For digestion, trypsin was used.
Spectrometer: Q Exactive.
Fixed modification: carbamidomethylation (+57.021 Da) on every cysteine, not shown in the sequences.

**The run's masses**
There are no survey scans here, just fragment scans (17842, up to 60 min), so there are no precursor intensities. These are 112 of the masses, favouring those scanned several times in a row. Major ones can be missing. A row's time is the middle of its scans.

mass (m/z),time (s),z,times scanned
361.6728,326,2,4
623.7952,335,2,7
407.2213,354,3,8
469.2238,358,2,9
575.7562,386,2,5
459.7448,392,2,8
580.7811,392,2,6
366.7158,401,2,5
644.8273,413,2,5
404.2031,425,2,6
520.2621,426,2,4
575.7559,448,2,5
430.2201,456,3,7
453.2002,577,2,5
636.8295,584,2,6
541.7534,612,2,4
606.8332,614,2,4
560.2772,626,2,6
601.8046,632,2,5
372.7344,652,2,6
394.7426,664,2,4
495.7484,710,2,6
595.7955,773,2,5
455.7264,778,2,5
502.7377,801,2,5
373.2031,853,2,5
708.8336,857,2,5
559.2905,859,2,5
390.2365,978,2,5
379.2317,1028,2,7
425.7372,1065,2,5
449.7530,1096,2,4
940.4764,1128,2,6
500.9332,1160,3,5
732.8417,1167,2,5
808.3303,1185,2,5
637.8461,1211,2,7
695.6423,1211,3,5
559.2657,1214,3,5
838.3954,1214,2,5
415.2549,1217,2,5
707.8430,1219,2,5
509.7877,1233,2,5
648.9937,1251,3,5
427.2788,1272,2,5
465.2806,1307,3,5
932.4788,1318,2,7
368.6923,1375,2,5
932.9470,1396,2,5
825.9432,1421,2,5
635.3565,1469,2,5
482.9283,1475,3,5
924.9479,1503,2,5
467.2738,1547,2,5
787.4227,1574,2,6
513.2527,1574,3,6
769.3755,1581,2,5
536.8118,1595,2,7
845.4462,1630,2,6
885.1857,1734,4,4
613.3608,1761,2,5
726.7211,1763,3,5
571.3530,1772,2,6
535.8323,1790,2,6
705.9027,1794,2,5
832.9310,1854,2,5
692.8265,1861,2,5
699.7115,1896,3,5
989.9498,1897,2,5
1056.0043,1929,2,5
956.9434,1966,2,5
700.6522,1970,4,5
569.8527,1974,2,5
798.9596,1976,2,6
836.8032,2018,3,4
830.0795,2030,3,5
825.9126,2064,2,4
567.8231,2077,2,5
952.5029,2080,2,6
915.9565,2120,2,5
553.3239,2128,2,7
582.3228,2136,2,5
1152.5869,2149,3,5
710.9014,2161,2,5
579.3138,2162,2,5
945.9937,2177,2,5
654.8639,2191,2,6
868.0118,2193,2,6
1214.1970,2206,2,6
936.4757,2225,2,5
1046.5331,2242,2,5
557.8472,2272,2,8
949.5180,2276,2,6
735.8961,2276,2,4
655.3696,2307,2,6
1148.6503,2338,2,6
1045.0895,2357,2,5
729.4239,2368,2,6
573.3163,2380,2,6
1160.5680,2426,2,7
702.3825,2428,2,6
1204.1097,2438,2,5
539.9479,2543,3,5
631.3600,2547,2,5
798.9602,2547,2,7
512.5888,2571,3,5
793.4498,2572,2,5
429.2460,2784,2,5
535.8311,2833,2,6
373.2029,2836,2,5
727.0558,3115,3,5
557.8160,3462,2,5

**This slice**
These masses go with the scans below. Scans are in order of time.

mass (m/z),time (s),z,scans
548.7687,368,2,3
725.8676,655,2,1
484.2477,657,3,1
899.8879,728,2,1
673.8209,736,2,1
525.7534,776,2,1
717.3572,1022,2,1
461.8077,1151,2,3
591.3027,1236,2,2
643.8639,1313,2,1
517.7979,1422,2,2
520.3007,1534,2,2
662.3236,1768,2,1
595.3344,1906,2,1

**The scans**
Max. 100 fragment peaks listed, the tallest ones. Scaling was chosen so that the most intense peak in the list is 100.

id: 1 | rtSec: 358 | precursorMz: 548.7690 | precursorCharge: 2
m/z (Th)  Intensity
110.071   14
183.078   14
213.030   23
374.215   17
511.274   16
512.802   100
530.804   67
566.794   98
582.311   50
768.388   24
Peak annotations:
374.215	y3 +AQR
511.274	y4 +H
582.311	y5 +A
768.388	y6 +W
183.078	b2-H2O
110.071	Imm-H
Top candidate: EAQWAHAQR
Confidence: 98%

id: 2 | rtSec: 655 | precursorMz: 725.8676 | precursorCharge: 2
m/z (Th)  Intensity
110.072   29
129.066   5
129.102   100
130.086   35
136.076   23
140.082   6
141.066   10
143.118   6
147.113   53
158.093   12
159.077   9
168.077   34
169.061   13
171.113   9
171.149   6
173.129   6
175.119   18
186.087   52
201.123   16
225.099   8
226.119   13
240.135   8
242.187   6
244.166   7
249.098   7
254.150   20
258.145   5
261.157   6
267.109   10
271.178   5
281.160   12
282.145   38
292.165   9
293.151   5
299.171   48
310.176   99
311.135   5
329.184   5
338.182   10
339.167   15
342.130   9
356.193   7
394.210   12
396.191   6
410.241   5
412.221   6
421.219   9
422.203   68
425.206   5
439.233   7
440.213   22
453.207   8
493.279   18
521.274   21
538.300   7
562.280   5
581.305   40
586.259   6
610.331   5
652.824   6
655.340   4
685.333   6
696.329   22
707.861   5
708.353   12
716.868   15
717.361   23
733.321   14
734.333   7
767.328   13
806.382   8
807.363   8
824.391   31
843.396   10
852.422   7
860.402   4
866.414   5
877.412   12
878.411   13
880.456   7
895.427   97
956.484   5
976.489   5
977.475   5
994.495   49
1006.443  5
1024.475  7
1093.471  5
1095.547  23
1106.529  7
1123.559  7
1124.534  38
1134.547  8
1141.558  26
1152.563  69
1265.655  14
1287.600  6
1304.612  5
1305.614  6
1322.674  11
Peak annotations:
147.113	y1 +K
310.176	y2 +Y
425.206	y3 +D
581.305	y4 +R
696.329	y5 +D
824.391	y6 +Q
895.427	y7 +A
994.495	y8 +V
1095.547	y9 +T
1152.563	y10 +G
1265.655	y11 +L
1322.674	y12 +G
186.087	b2 +QG
299.171	b3 +L
356.193	b4 +G
1141.558	b11
129.102	y1-H2O
130.086	y1-NH3
292.165	y2-H2O
293.151	y2-NH3
806.382	y6-H2O
807.363	y6-NH3
877.412	y7-H2O
976.489	y8-H2O
977.475	y8-NH3
1134.547	y10-H2O
168.077	b2-H2O
169.061	b2-NH3
281.160	b3-H2O
282.145	b3-NH3
338.182	b4-H2O
339.167	b4-NH3
439.233	b5-H2O
440.213	b5-NH3
538.300	b6-H2O
852.422	b9-H2O
1123.559	b11-H2O
1124.534	b11-NH3
562.280	b11-H2O^2
1287.600	b12-NH3
158.093	a2
271.178	a3
716.868	precursor-H2O^2
717.361	precursor-NH3^2
141.066	internal GT-H2O
143.118	internal GL-CO
159.077	internal GT
171.113	internal GL
173.129	internal TV-CO
201.123	internal TV
240.135	internal GTV-H2O
258.145	internal GTV
329.184	internal GLGT
136.076	Imm-Y
878.411	y7-H2O+i
Top candidate: QGLGTVAQDRDYK
Confidence: 99%

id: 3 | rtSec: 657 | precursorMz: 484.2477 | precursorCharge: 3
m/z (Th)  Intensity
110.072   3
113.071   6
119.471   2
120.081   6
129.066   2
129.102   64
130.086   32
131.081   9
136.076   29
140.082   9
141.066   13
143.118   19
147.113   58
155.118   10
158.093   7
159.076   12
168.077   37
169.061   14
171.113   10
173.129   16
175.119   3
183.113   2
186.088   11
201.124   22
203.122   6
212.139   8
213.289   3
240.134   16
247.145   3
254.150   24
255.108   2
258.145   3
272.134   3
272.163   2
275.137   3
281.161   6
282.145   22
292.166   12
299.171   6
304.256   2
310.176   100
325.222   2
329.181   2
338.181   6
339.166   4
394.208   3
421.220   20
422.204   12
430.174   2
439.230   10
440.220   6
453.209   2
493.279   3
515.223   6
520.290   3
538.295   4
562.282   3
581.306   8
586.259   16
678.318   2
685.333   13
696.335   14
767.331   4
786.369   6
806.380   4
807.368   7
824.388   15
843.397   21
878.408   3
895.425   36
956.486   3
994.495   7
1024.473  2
Same neutral mass as scan 2, at another charge and at about the same time. Recurring here: that scan's b3, y1, y2, y4, y5, y6, y7 and y8.
Peak annotations:
147.113	y1 +K
310.176	y2 +Y
581.306	y4 +RD
696.335	y5 +D
824.388	y6 +Q
895.425	y7 +A
994.495	y8 +V
186.088	b2 +QG
299.171	b3 +L
129.102	y1-H2O
130.086	y1-NH3
292.166	y2-H2O
678.318	y5-H2O
806.380	y6-H2O
807.368	y6-NH3
878.408	y7-NH3
168.077	b2-H2O
169.061	b2-NH3
281.161	b3-H2O
282.145	b3-NH3
338.181	b4-H2O
339.166	b4-NH3
439.230	b5-H2O
440.220	b5-NH3
538.295	b6-H2O
562.282	b11-H2O^2
158.093	a2
131.081	internal GT-CO
141.066	internal GT-H2O
143.118	internal GL-CO
159.076	internal GT
171.113	internal GL
173.129	internal TV-CO
183.113	internal TV-H2O
201.124	internal TV
240.134	internal GTV-H2O
254.150	internal LGT-H2O
258.145	internal GTV
272.134	internal DR
272.163	internal LGT
329.181	internal GLGT
515.223	internal QDRD
136.076	Imm-Y
Top candidate: QGLGTVAQDRDYK
Confidence: 99%

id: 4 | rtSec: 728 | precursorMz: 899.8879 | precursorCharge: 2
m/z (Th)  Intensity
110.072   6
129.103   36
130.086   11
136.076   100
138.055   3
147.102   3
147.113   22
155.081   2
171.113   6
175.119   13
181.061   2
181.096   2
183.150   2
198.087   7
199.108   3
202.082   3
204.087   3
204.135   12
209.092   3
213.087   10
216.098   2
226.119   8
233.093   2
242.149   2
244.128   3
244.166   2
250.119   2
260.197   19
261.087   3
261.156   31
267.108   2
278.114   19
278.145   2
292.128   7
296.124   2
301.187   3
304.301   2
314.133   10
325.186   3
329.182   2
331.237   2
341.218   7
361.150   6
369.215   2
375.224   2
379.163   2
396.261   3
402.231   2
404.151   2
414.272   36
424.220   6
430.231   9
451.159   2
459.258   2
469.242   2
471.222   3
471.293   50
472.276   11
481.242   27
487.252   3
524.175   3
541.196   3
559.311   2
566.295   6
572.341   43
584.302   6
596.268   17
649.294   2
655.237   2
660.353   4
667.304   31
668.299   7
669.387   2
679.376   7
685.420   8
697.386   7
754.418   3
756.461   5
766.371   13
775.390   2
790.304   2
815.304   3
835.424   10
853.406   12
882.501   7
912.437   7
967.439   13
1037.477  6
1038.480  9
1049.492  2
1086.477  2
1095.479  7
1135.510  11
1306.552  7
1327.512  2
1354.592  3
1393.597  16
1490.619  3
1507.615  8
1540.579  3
Peak annotations:
147.113	y1 +K
260.197	y2 +L
375.224	y3 +D
472.276	y4 +P
559.311	y5 +S
660.353	y6 +T
775.390	y7 +D
912.437	y8 +H
1049.492	y9 +H
1354.592	y12 +SAM(+15.99)
199.108	b2 +TP
314.133	b3 +D
1327.512	b12
129.103	y1-H2O
130.086	y1-NH3
181.096	b2-H2O
296.124	b3-H2O
655.237	b12-H2O^2
171.113	a2
110.072	Imm-H
Top candidate: TPDMSAM(+15.99)HHDTSPDLK
Confidence: 80%
Not ruled out: TPDM(+15.99)SAMHHDTSPDLK (10%)
Positional isomers that this scan does not fully resolve.

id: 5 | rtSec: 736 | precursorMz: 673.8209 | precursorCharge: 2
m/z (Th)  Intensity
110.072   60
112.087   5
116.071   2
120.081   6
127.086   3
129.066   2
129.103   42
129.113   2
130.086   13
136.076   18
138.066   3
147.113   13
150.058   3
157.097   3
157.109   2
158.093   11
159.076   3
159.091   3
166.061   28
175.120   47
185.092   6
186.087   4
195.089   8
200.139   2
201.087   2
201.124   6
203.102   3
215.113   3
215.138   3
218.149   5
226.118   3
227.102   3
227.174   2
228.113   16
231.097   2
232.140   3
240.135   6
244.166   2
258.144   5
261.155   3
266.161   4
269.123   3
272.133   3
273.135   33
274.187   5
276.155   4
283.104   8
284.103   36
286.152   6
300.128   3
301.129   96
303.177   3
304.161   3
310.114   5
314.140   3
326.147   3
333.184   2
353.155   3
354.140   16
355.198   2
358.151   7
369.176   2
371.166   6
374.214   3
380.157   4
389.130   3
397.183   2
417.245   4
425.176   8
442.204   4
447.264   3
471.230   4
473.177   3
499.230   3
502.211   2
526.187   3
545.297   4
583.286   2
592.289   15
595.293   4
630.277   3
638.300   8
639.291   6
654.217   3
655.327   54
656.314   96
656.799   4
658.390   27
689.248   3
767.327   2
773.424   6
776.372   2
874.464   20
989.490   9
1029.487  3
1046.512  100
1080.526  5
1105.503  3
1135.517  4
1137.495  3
Peak annotations: -
Top candidate: unidentified

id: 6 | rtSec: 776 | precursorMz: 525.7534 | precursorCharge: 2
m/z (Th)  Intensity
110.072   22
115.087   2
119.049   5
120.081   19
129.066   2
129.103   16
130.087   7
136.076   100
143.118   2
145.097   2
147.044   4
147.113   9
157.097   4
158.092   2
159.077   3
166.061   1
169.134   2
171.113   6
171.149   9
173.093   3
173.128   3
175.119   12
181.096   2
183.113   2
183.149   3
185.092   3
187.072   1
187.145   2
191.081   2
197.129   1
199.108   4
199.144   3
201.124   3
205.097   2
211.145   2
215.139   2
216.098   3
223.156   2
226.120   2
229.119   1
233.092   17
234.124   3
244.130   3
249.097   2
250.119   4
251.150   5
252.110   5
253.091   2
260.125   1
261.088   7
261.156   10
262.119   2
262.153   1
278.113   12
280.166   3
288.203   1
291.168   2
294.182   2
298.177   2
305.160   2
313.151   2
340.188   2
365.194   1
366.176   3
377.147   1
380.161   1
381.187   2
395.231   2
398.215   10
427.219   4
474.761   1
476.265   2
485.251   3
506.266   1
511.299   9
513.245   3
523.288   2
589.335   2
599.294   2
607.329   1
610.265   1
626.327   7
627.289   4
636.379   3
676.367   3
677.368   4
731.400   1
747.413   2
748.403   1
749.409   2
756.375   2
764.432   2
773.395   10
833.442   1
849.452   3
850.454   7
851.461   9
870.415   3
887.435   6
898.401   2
Peak annotations:
147.113	y1 +K
261.156	y2 +N
398.215	y3 +H
511.299	y4 +L
626.327	y5 +D
773.395	y6 +F
887.435	y7 +N
278.113	b2 +YN
129.103	y1-H2O
130.087	y1-NH3
244.130	y2-NH3
381.187	y3-NH3
756.375	y6-NH3
870.415	y7-NH3
261.088	b2-NH3
250.119	a2
201.124	internal DL-CO
223.156	internal LH-CO
229.119	internal DL
234.124	internal NF-CO
251.150	internal LH
252.110	internal HN
262.119	internal NF
365.194	internal LHN
366.176	internal DLH
377.147	internal NFD
513.245	internal FDLH
110.072	Imm-H
120.081	Imm-F
136.076	Imm-Y
Top candidate: YNFDLHNK
Confidence: 99%
Further peaks fit a co-eluting peptide: TPSQIQTFK/2 at m/z 525.29, with b2 199.108, y2 294.182, y3 395.231, y4 523.288, y6 764.432, y7 851.461

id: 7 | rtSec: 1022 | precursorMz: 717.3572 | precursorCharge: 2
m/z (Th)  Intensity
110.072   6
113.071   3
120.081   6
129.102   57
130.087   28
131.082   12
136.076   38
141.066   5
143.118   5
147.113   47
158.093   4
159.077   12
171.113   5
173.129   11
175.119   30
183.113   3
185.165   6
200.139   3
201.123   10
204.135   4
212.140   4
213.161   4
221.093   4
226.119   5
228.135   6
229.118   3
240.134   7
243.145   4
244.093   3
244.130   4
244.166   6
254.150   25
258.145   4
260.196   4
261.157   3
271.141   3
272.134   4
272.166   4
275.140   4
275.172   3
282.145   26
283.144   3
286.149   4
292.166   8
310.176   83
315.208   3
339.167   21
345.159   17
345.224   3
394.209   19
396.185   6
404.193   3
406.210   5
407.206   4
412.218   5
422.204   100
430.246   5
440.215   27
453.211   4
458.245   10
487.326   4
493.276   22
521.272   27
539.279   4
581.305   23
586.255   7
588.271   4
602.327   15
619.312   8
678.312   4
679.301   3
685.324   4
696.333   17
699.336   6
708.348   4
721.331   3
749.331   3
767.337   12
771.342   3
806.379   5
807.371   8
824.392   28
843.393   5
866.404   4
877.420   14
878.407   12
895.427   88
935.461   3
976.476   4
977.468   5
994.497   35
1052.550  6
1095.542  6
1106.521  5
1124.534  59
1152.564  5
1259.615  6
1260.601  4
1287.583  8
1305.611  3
Relative to scan 2, the neutral mass is about 17.02 Da lighter. Shared peaks include scan 2's y2, y4, y5, y6, y7, y8, y9 and y10. Shifted by that mass: that scan's b3 to 282.145, b4 to 339.167, b11 to 1124.534.
Peak annotations:
147.113	y1 +K
310.176	y2 +Y
581.305	y4 +RD
696.333	y5 +D
824.392	y6 +Q
895.427	y7 +A
994.497	y8 +V
1095.542	y9 +T
1152.564	y10 +G
282.145	b3 +(-17.03)-QGL
339.167	b4 +G
440.215	b5 +T
539.279	b6 +V
1124.534	b11
129.102	y1-H2O
130.087	y1-NH3
292.166	y2-H2O
679.301	y5-NH3
806.379	y6-H2O
807.371	y6-NH3
877.420	y7-H2O
878.407	y7-NH3
976.476	y8-H2O
977.468	y8-NH3
422.204	b5-H2O
521.272	b6-H2O
1106.521	b11-H2O
141.066	a2
254.150	a3
412.218	a5
708.348	precursor-H2O^2
131.082	internal GT-CO
143.118	internal GL-CO
159.077	internal GT
171.113	internal GL
173.129	internal TV-CO
183.113	internal TV-H2O
201.123	internal TV
228.135	internal GLG
240.134	internal GTV-H2O
244.093	internal QD
258.145	internal GTV
272.134	internal DR
136.076	Imm-Y
Top candidate: (-17.03)-QGLGTVAQDRDYK
Confidence: 99%

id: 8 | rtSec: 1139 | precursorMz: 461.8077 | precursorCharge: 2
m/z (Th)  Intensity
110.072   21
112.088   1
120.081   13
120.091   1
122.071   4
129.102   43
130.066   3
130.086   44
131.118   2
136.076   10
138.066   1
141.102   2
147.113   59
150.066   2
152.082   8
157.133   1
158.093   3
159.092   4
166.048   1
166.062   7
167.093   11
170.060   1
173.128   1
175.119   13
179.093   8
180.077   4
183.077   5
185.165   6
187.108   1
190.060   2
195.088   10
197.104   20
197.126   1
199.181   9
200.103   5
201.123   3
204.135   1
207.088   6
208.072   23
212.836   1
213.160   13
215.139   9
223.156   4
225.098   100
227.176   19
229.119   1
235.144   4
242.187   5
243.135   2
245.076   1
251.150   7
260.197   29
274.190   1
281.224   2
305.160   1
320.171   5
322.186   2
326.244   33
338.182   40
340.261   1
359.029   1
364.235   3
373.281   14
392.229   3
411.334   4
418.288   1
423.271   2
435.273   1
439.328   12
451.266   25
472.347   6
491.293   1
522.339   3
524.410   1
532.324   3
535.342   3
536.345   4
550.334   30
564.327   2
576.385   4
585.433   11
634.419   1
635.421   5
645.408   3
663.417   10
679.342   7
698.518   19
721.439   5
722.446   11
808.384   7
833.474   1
Peak annotations:
147.113	y1 +K
260.197	y2 +L
373.281	y3 +L
472.347	y4 +V
585.433	y5 +L
698.518	y6 +L
418.288	y7^2 +H
225.098	b2 +SH
338.182	b3 +L
451.266	b4 +L
550.334	b5 +V
663.417	b6 +L
129.102	y1-H2O
130.086	y1-NH3
242.187	y2-H2O
207.088	b2-H2O
320.171	b3-H2O
532.324	b5-H2O
645.408	b6-H2O
197.104	a2
423.271	a4
522.339	a5
635.421	a6
185.165	internal LV-CO
199.181	internal LL-CO
213.160	internal LV
223.156	internal HL-CO
227.176	internal LL
251.150	internal HL
326.244	internal LLV
364.235	internal HLL
439.328	internal LLVL
110.072	Imm-H
Top candidate: SHLLVLLK
Confidence: 99%

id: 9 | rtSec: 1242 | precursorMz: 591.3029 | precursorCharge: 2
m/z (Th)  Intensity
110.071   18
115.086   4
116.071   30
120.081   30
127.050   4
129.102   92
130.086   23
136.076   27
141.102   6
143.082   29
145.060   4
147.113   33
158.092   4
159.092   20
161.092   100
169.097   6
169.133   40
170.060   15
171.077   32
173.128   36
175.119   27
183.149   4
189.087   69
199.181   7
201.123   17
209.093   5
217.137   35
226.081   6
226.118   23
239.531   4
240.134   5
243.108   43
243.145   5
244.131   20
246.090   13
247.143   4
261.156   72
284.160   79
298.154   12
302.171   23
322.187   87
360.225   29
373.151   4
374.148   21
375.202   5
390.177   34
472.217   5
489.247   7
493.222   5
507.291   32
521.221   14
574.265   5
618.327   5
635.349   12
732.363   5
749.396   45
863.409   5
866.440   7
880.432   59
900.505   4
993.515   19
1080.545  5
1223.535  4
Peak annotations:
147.113	y1 +K
261.156	y2 +N
360.225	y3 +V
507.291	y4 +F
635.349	y5 +Q
749.396	y6 +N
375.202	y6^2
880.432	y7 +M
993.515	y8 +L
1080.545	y9 +S
189.087	b2 +TS
302.171	b3 +L
129.102	y1-H2O
130.086	y1-NH3
243.145	y2-H2O
244.131	y2-NH3
618.327	y5-NH3
732.363	y6-NH3
863.409	y7-NH3
171.077	b2-H2O
284.160	b3-H2O
161.092	a2
173.128	internal SL-CO
201.123	internal SL
243.108	internal NQ
246.090	internal MN
247.143	internal FV
374.148	internal MNQ
390.177	internal NQF
489.247	internal NQFV
521.221	internal MNQF
120.081	Imm-F
Top candidate: TSLMNQFVNK
Confidence: 99%

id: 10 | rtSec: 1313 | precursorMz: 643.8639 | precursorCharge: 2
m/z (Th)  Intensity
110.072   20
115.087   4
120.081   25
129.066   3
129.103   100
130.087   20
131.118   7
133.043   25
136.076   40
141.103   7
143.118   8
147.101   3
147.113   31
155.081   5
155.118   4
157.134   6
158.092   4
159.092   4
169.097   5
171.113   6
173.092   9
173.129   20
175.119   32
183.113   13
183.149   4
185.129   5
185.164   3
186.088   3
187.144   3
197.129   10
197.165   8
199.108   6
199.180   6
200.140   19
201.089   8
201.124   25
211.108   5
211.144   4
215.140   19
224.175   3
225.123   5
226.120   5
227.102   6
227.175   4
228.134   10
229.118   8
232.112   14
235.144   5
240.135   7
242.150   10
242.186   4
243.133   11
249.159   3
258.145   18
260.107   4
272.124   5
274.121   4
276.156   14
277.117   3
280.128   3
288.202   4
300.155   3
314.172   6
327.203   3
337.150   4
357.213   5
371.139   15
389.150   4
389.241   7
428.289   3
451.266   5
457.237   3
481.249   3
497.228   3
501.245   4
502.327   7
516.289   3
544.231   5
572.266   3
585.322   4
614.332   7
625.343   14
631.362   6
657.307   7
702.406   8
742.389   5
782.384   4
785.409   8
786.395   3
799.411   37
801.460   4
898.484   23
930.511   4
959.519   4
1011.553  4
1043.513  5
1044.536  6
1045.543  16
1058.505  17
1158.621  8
Peak annotations:
147.113	y1 +K
276.156	y2 +E
389.241	y3 +I
502.327	y4 +L
631.362	y5 +E
702.406	y6 +A
801.460	y7 +V
930.511	y8 +E
1045.543	y9 +D
1158.621	y10 +L
242.186	b2 +KL
357.213	b3 +D
585.322	b5 +EV
785.409	b7 +AE
898.484	b8 +L
1011.553	b9 +I
129.103	y1-H2O
130.087	y1-NH3
258.145	y2-H2O
614.332	y5-NH3
224.175	b2-H2O
300.155	internal EVA
314.172	internal AEL
Top candidate: KLDEVAELIEK
Confidence: 99%

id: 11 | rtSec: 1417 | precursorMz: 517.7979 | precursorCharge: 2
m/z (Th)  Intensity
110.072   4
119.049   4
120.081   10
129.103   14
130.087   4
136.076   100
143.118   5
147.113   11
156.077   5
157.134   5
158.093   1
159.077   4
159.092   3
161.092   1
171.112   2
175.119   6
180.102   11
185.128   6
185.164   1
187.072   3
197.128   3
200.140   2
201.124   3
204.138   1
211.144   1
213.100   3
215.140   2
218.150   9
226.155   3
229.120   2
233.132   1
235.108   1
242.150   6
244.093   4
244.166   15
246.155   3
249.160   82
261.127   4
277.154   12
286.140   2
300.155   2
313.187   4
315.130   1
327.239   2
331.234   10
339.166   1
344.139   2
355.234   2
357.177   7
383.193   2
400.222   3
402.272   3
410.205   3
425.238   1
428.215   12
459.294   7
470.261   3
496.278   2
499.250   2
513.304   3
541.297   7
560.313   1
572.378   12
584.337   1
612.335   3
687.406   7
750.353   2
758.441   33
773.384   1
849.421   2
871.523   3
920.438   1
Peak annotations:
147.113	y1 +K
218.150	y2 +A
331.234	y3 +L
402.272	y4 +A
459.294	y5 +G
572.378	y6 +L
687.406	y7 +D
758.441	y8 +A
871.523	y9 +I
277.154	b2 +YI
129.103	y1-H2O
130.087	y1-NH3
200.140	y2-H2O
201.124	y2-NH3
249.160	a2
143.118	internal LG-CO
157.134	internal IA-CO
159.077	internal AD-CO
171.112	internal LG
185.128	internal IA
187.072	internal AD
229.120	internal DL
242.150	internal LGA
286.140	internal DLG
300.155	internal IAD
313.187	internal GALA
355.234	internal LGAL
357.177	internal ADLG
136.076	Imm-Y
Top candidate: YIADLGALAK
Confidence: 99%

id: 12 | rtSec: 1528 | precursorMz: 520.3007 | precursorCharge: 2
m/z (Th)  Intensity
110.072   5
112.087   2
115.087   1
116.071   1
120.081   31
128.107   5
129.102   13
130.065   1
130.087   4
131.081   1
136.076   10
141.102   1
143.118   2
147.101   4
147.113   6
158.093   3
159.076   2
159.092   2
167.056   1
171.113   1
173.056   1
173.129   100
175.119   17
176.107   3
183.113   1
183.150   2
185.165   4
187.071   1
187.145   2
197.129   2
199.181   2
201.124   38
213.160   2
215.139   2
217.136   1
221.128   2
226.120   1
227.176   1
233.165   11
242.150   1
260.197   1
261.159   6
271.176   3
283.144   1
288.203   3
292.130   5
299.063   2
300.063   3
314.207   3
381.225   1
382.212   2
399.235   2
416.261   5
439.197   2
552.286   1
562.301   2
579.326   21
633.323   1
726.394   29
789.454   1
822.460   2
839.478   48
Peak annotations:
175.119	y1 +R
288.203	y2 +L
416.261	y3 +Q
579.326	y4 +Y
726.394	y5 +F
839.478	y6 +L
201.124	b2 +TV
314.207	b3 +L
158.093	y1-NH3
271.176	y2-NH3
399.235	y3-NH3
562.301	y4-NH3
822.460	y6-NH3
183.113	b2-H2O
173.129	a2
185.165	internal VL-CO
213.160	internal VL
233.165	internal LF-CO
242.150	internal QL
261.159	internal LF
292.130	internal YQ
439.197	internal FYQ
552.286	internal LFYQ
112.087	Imm-R-NH3
120.081	Imm-F
136.076	Imm-Y
Top candidate: TVLFYQLR
Confidence: 99%

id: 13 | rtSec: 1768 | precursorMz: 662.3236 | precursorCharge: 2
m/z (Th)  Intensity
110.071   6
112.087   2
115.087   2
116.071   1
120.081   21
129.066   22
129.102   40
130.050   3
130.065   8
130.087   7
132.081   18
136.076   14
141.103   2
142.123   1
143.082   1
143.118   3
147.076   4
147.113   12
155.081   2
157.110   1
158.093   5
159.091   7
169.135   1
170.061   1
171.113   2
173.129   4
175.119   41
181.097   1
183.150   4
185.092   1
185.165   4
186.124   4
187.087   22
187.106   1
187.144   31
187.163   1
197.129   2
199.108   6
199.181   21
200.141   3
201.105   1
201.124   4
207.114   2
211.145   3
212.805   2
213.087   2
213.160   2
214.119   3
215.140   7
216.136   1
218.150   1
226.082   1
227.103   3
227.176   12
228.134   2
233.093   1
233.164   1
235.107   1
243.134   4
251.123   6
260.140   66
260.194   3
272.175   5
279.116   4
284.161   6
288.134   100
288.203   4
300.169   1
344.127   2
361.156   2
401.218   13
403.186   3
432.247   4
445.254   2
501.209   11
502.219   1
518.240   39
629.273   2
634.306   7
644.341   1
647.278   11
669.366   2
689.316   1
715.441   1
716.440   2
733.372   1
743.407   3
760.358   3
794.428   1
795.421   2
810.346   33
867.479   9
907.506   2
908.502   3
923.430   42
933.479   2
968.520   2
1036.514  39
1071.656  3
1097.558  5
Peak annotations:
175.119	y1 +R
518.240	y4 +PMD
647.278	y5 +E
810.346	y6 +Y
923.430	y7 +L
1036.514	y8 +I
288.134	b2 +TW
401.218	b3 +I
157.110	y1-H2O
158.093	y1-NH3
501.209	y4-NH3
629.273	y5-H2O
260.140	a2
199.108	internal EP-CO
199.181	internal IL-CO
227.103	internal EP
227.176	internal IL
272.175	internal WI-CO
300.169	internal WI
344.127	internal PMD
112.087	Imm-R-NH3
136.076	Imm-Y
159.091	Imm-W
Top candidate: TWILYEPMDR
Confidence: 99%

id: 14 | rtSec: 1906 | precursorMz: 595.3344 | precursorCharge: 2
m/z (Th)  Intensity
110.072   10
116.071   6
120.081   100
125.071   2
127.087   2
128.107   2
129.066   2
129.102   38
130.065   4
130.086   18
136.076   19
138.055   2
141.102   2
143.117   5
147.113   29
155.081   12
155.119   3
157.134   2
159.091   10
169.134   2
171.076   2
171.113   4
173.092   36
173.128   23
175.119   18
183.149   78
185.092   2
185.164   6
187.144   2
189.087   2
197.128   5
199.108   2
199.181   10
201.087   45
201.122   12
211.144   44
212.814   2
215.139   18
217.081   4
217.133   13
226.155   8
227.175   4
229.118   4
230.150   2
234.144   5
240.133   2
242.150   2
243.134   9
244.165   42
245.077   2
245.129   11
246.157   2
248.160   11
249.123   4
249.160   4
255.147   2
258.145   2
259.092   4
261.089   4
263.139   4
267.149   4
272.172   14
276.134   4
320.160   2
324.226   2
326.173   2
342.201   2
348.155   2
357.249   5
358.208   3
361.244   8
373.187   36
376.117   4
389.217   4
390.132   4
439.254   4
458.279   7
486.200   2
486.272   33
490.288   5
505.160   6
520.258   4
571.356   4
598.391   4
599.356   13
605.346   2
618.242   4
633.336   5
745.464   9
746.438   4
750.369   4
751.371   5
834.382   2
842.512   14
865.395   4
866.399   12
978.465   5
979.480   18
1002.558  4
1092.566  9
Peak annotations:
147.113	y1 +K
244.165	y2 +P
357.249	y3 +I
598.391	y5 +QI
745.464	y6 +F
842.512	y7 +P
201.087	b2 +AE
348.155	b3 +F
129.102	y1-H2O
130.086	y1-NH3
226.155	y2-H2O
173.092	a2
320.160	a3
324.226	internal IIP
373.187	internal PFQ
389.217	internal FQI
486.272	internal PFQI
520.258	internal FPFQ
599.356	internal PFQII
120.081	Imm-F
Top candidate: AEFPFQIIPK
Confidence: 99%

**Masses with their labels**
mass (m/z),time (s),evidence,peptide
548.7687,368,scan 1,EAQWAHAQR
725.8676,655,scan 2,QGLGTVAQDRDYK
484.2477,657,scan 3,QGLGTVAQDRDYK
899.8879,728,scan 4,TPDMSAM(+15.99)HHDTSPDLK (site uncertain)
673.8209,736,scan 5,unknown
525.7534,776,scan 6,YNFDLHNK
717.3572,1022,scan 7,(-17.03)-QGLGTVAQDRDYK
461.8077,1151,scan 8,SHLLVLLK
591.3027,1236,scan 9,TSLMNQFVNK
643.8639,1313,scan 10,KLDEVAELIEK
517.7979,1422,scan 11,YIADLGALAK
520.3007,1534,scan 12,TVLFYQLR
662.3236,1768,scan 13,TWILYEPMDR
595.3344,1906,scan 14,AEFPFQIIPK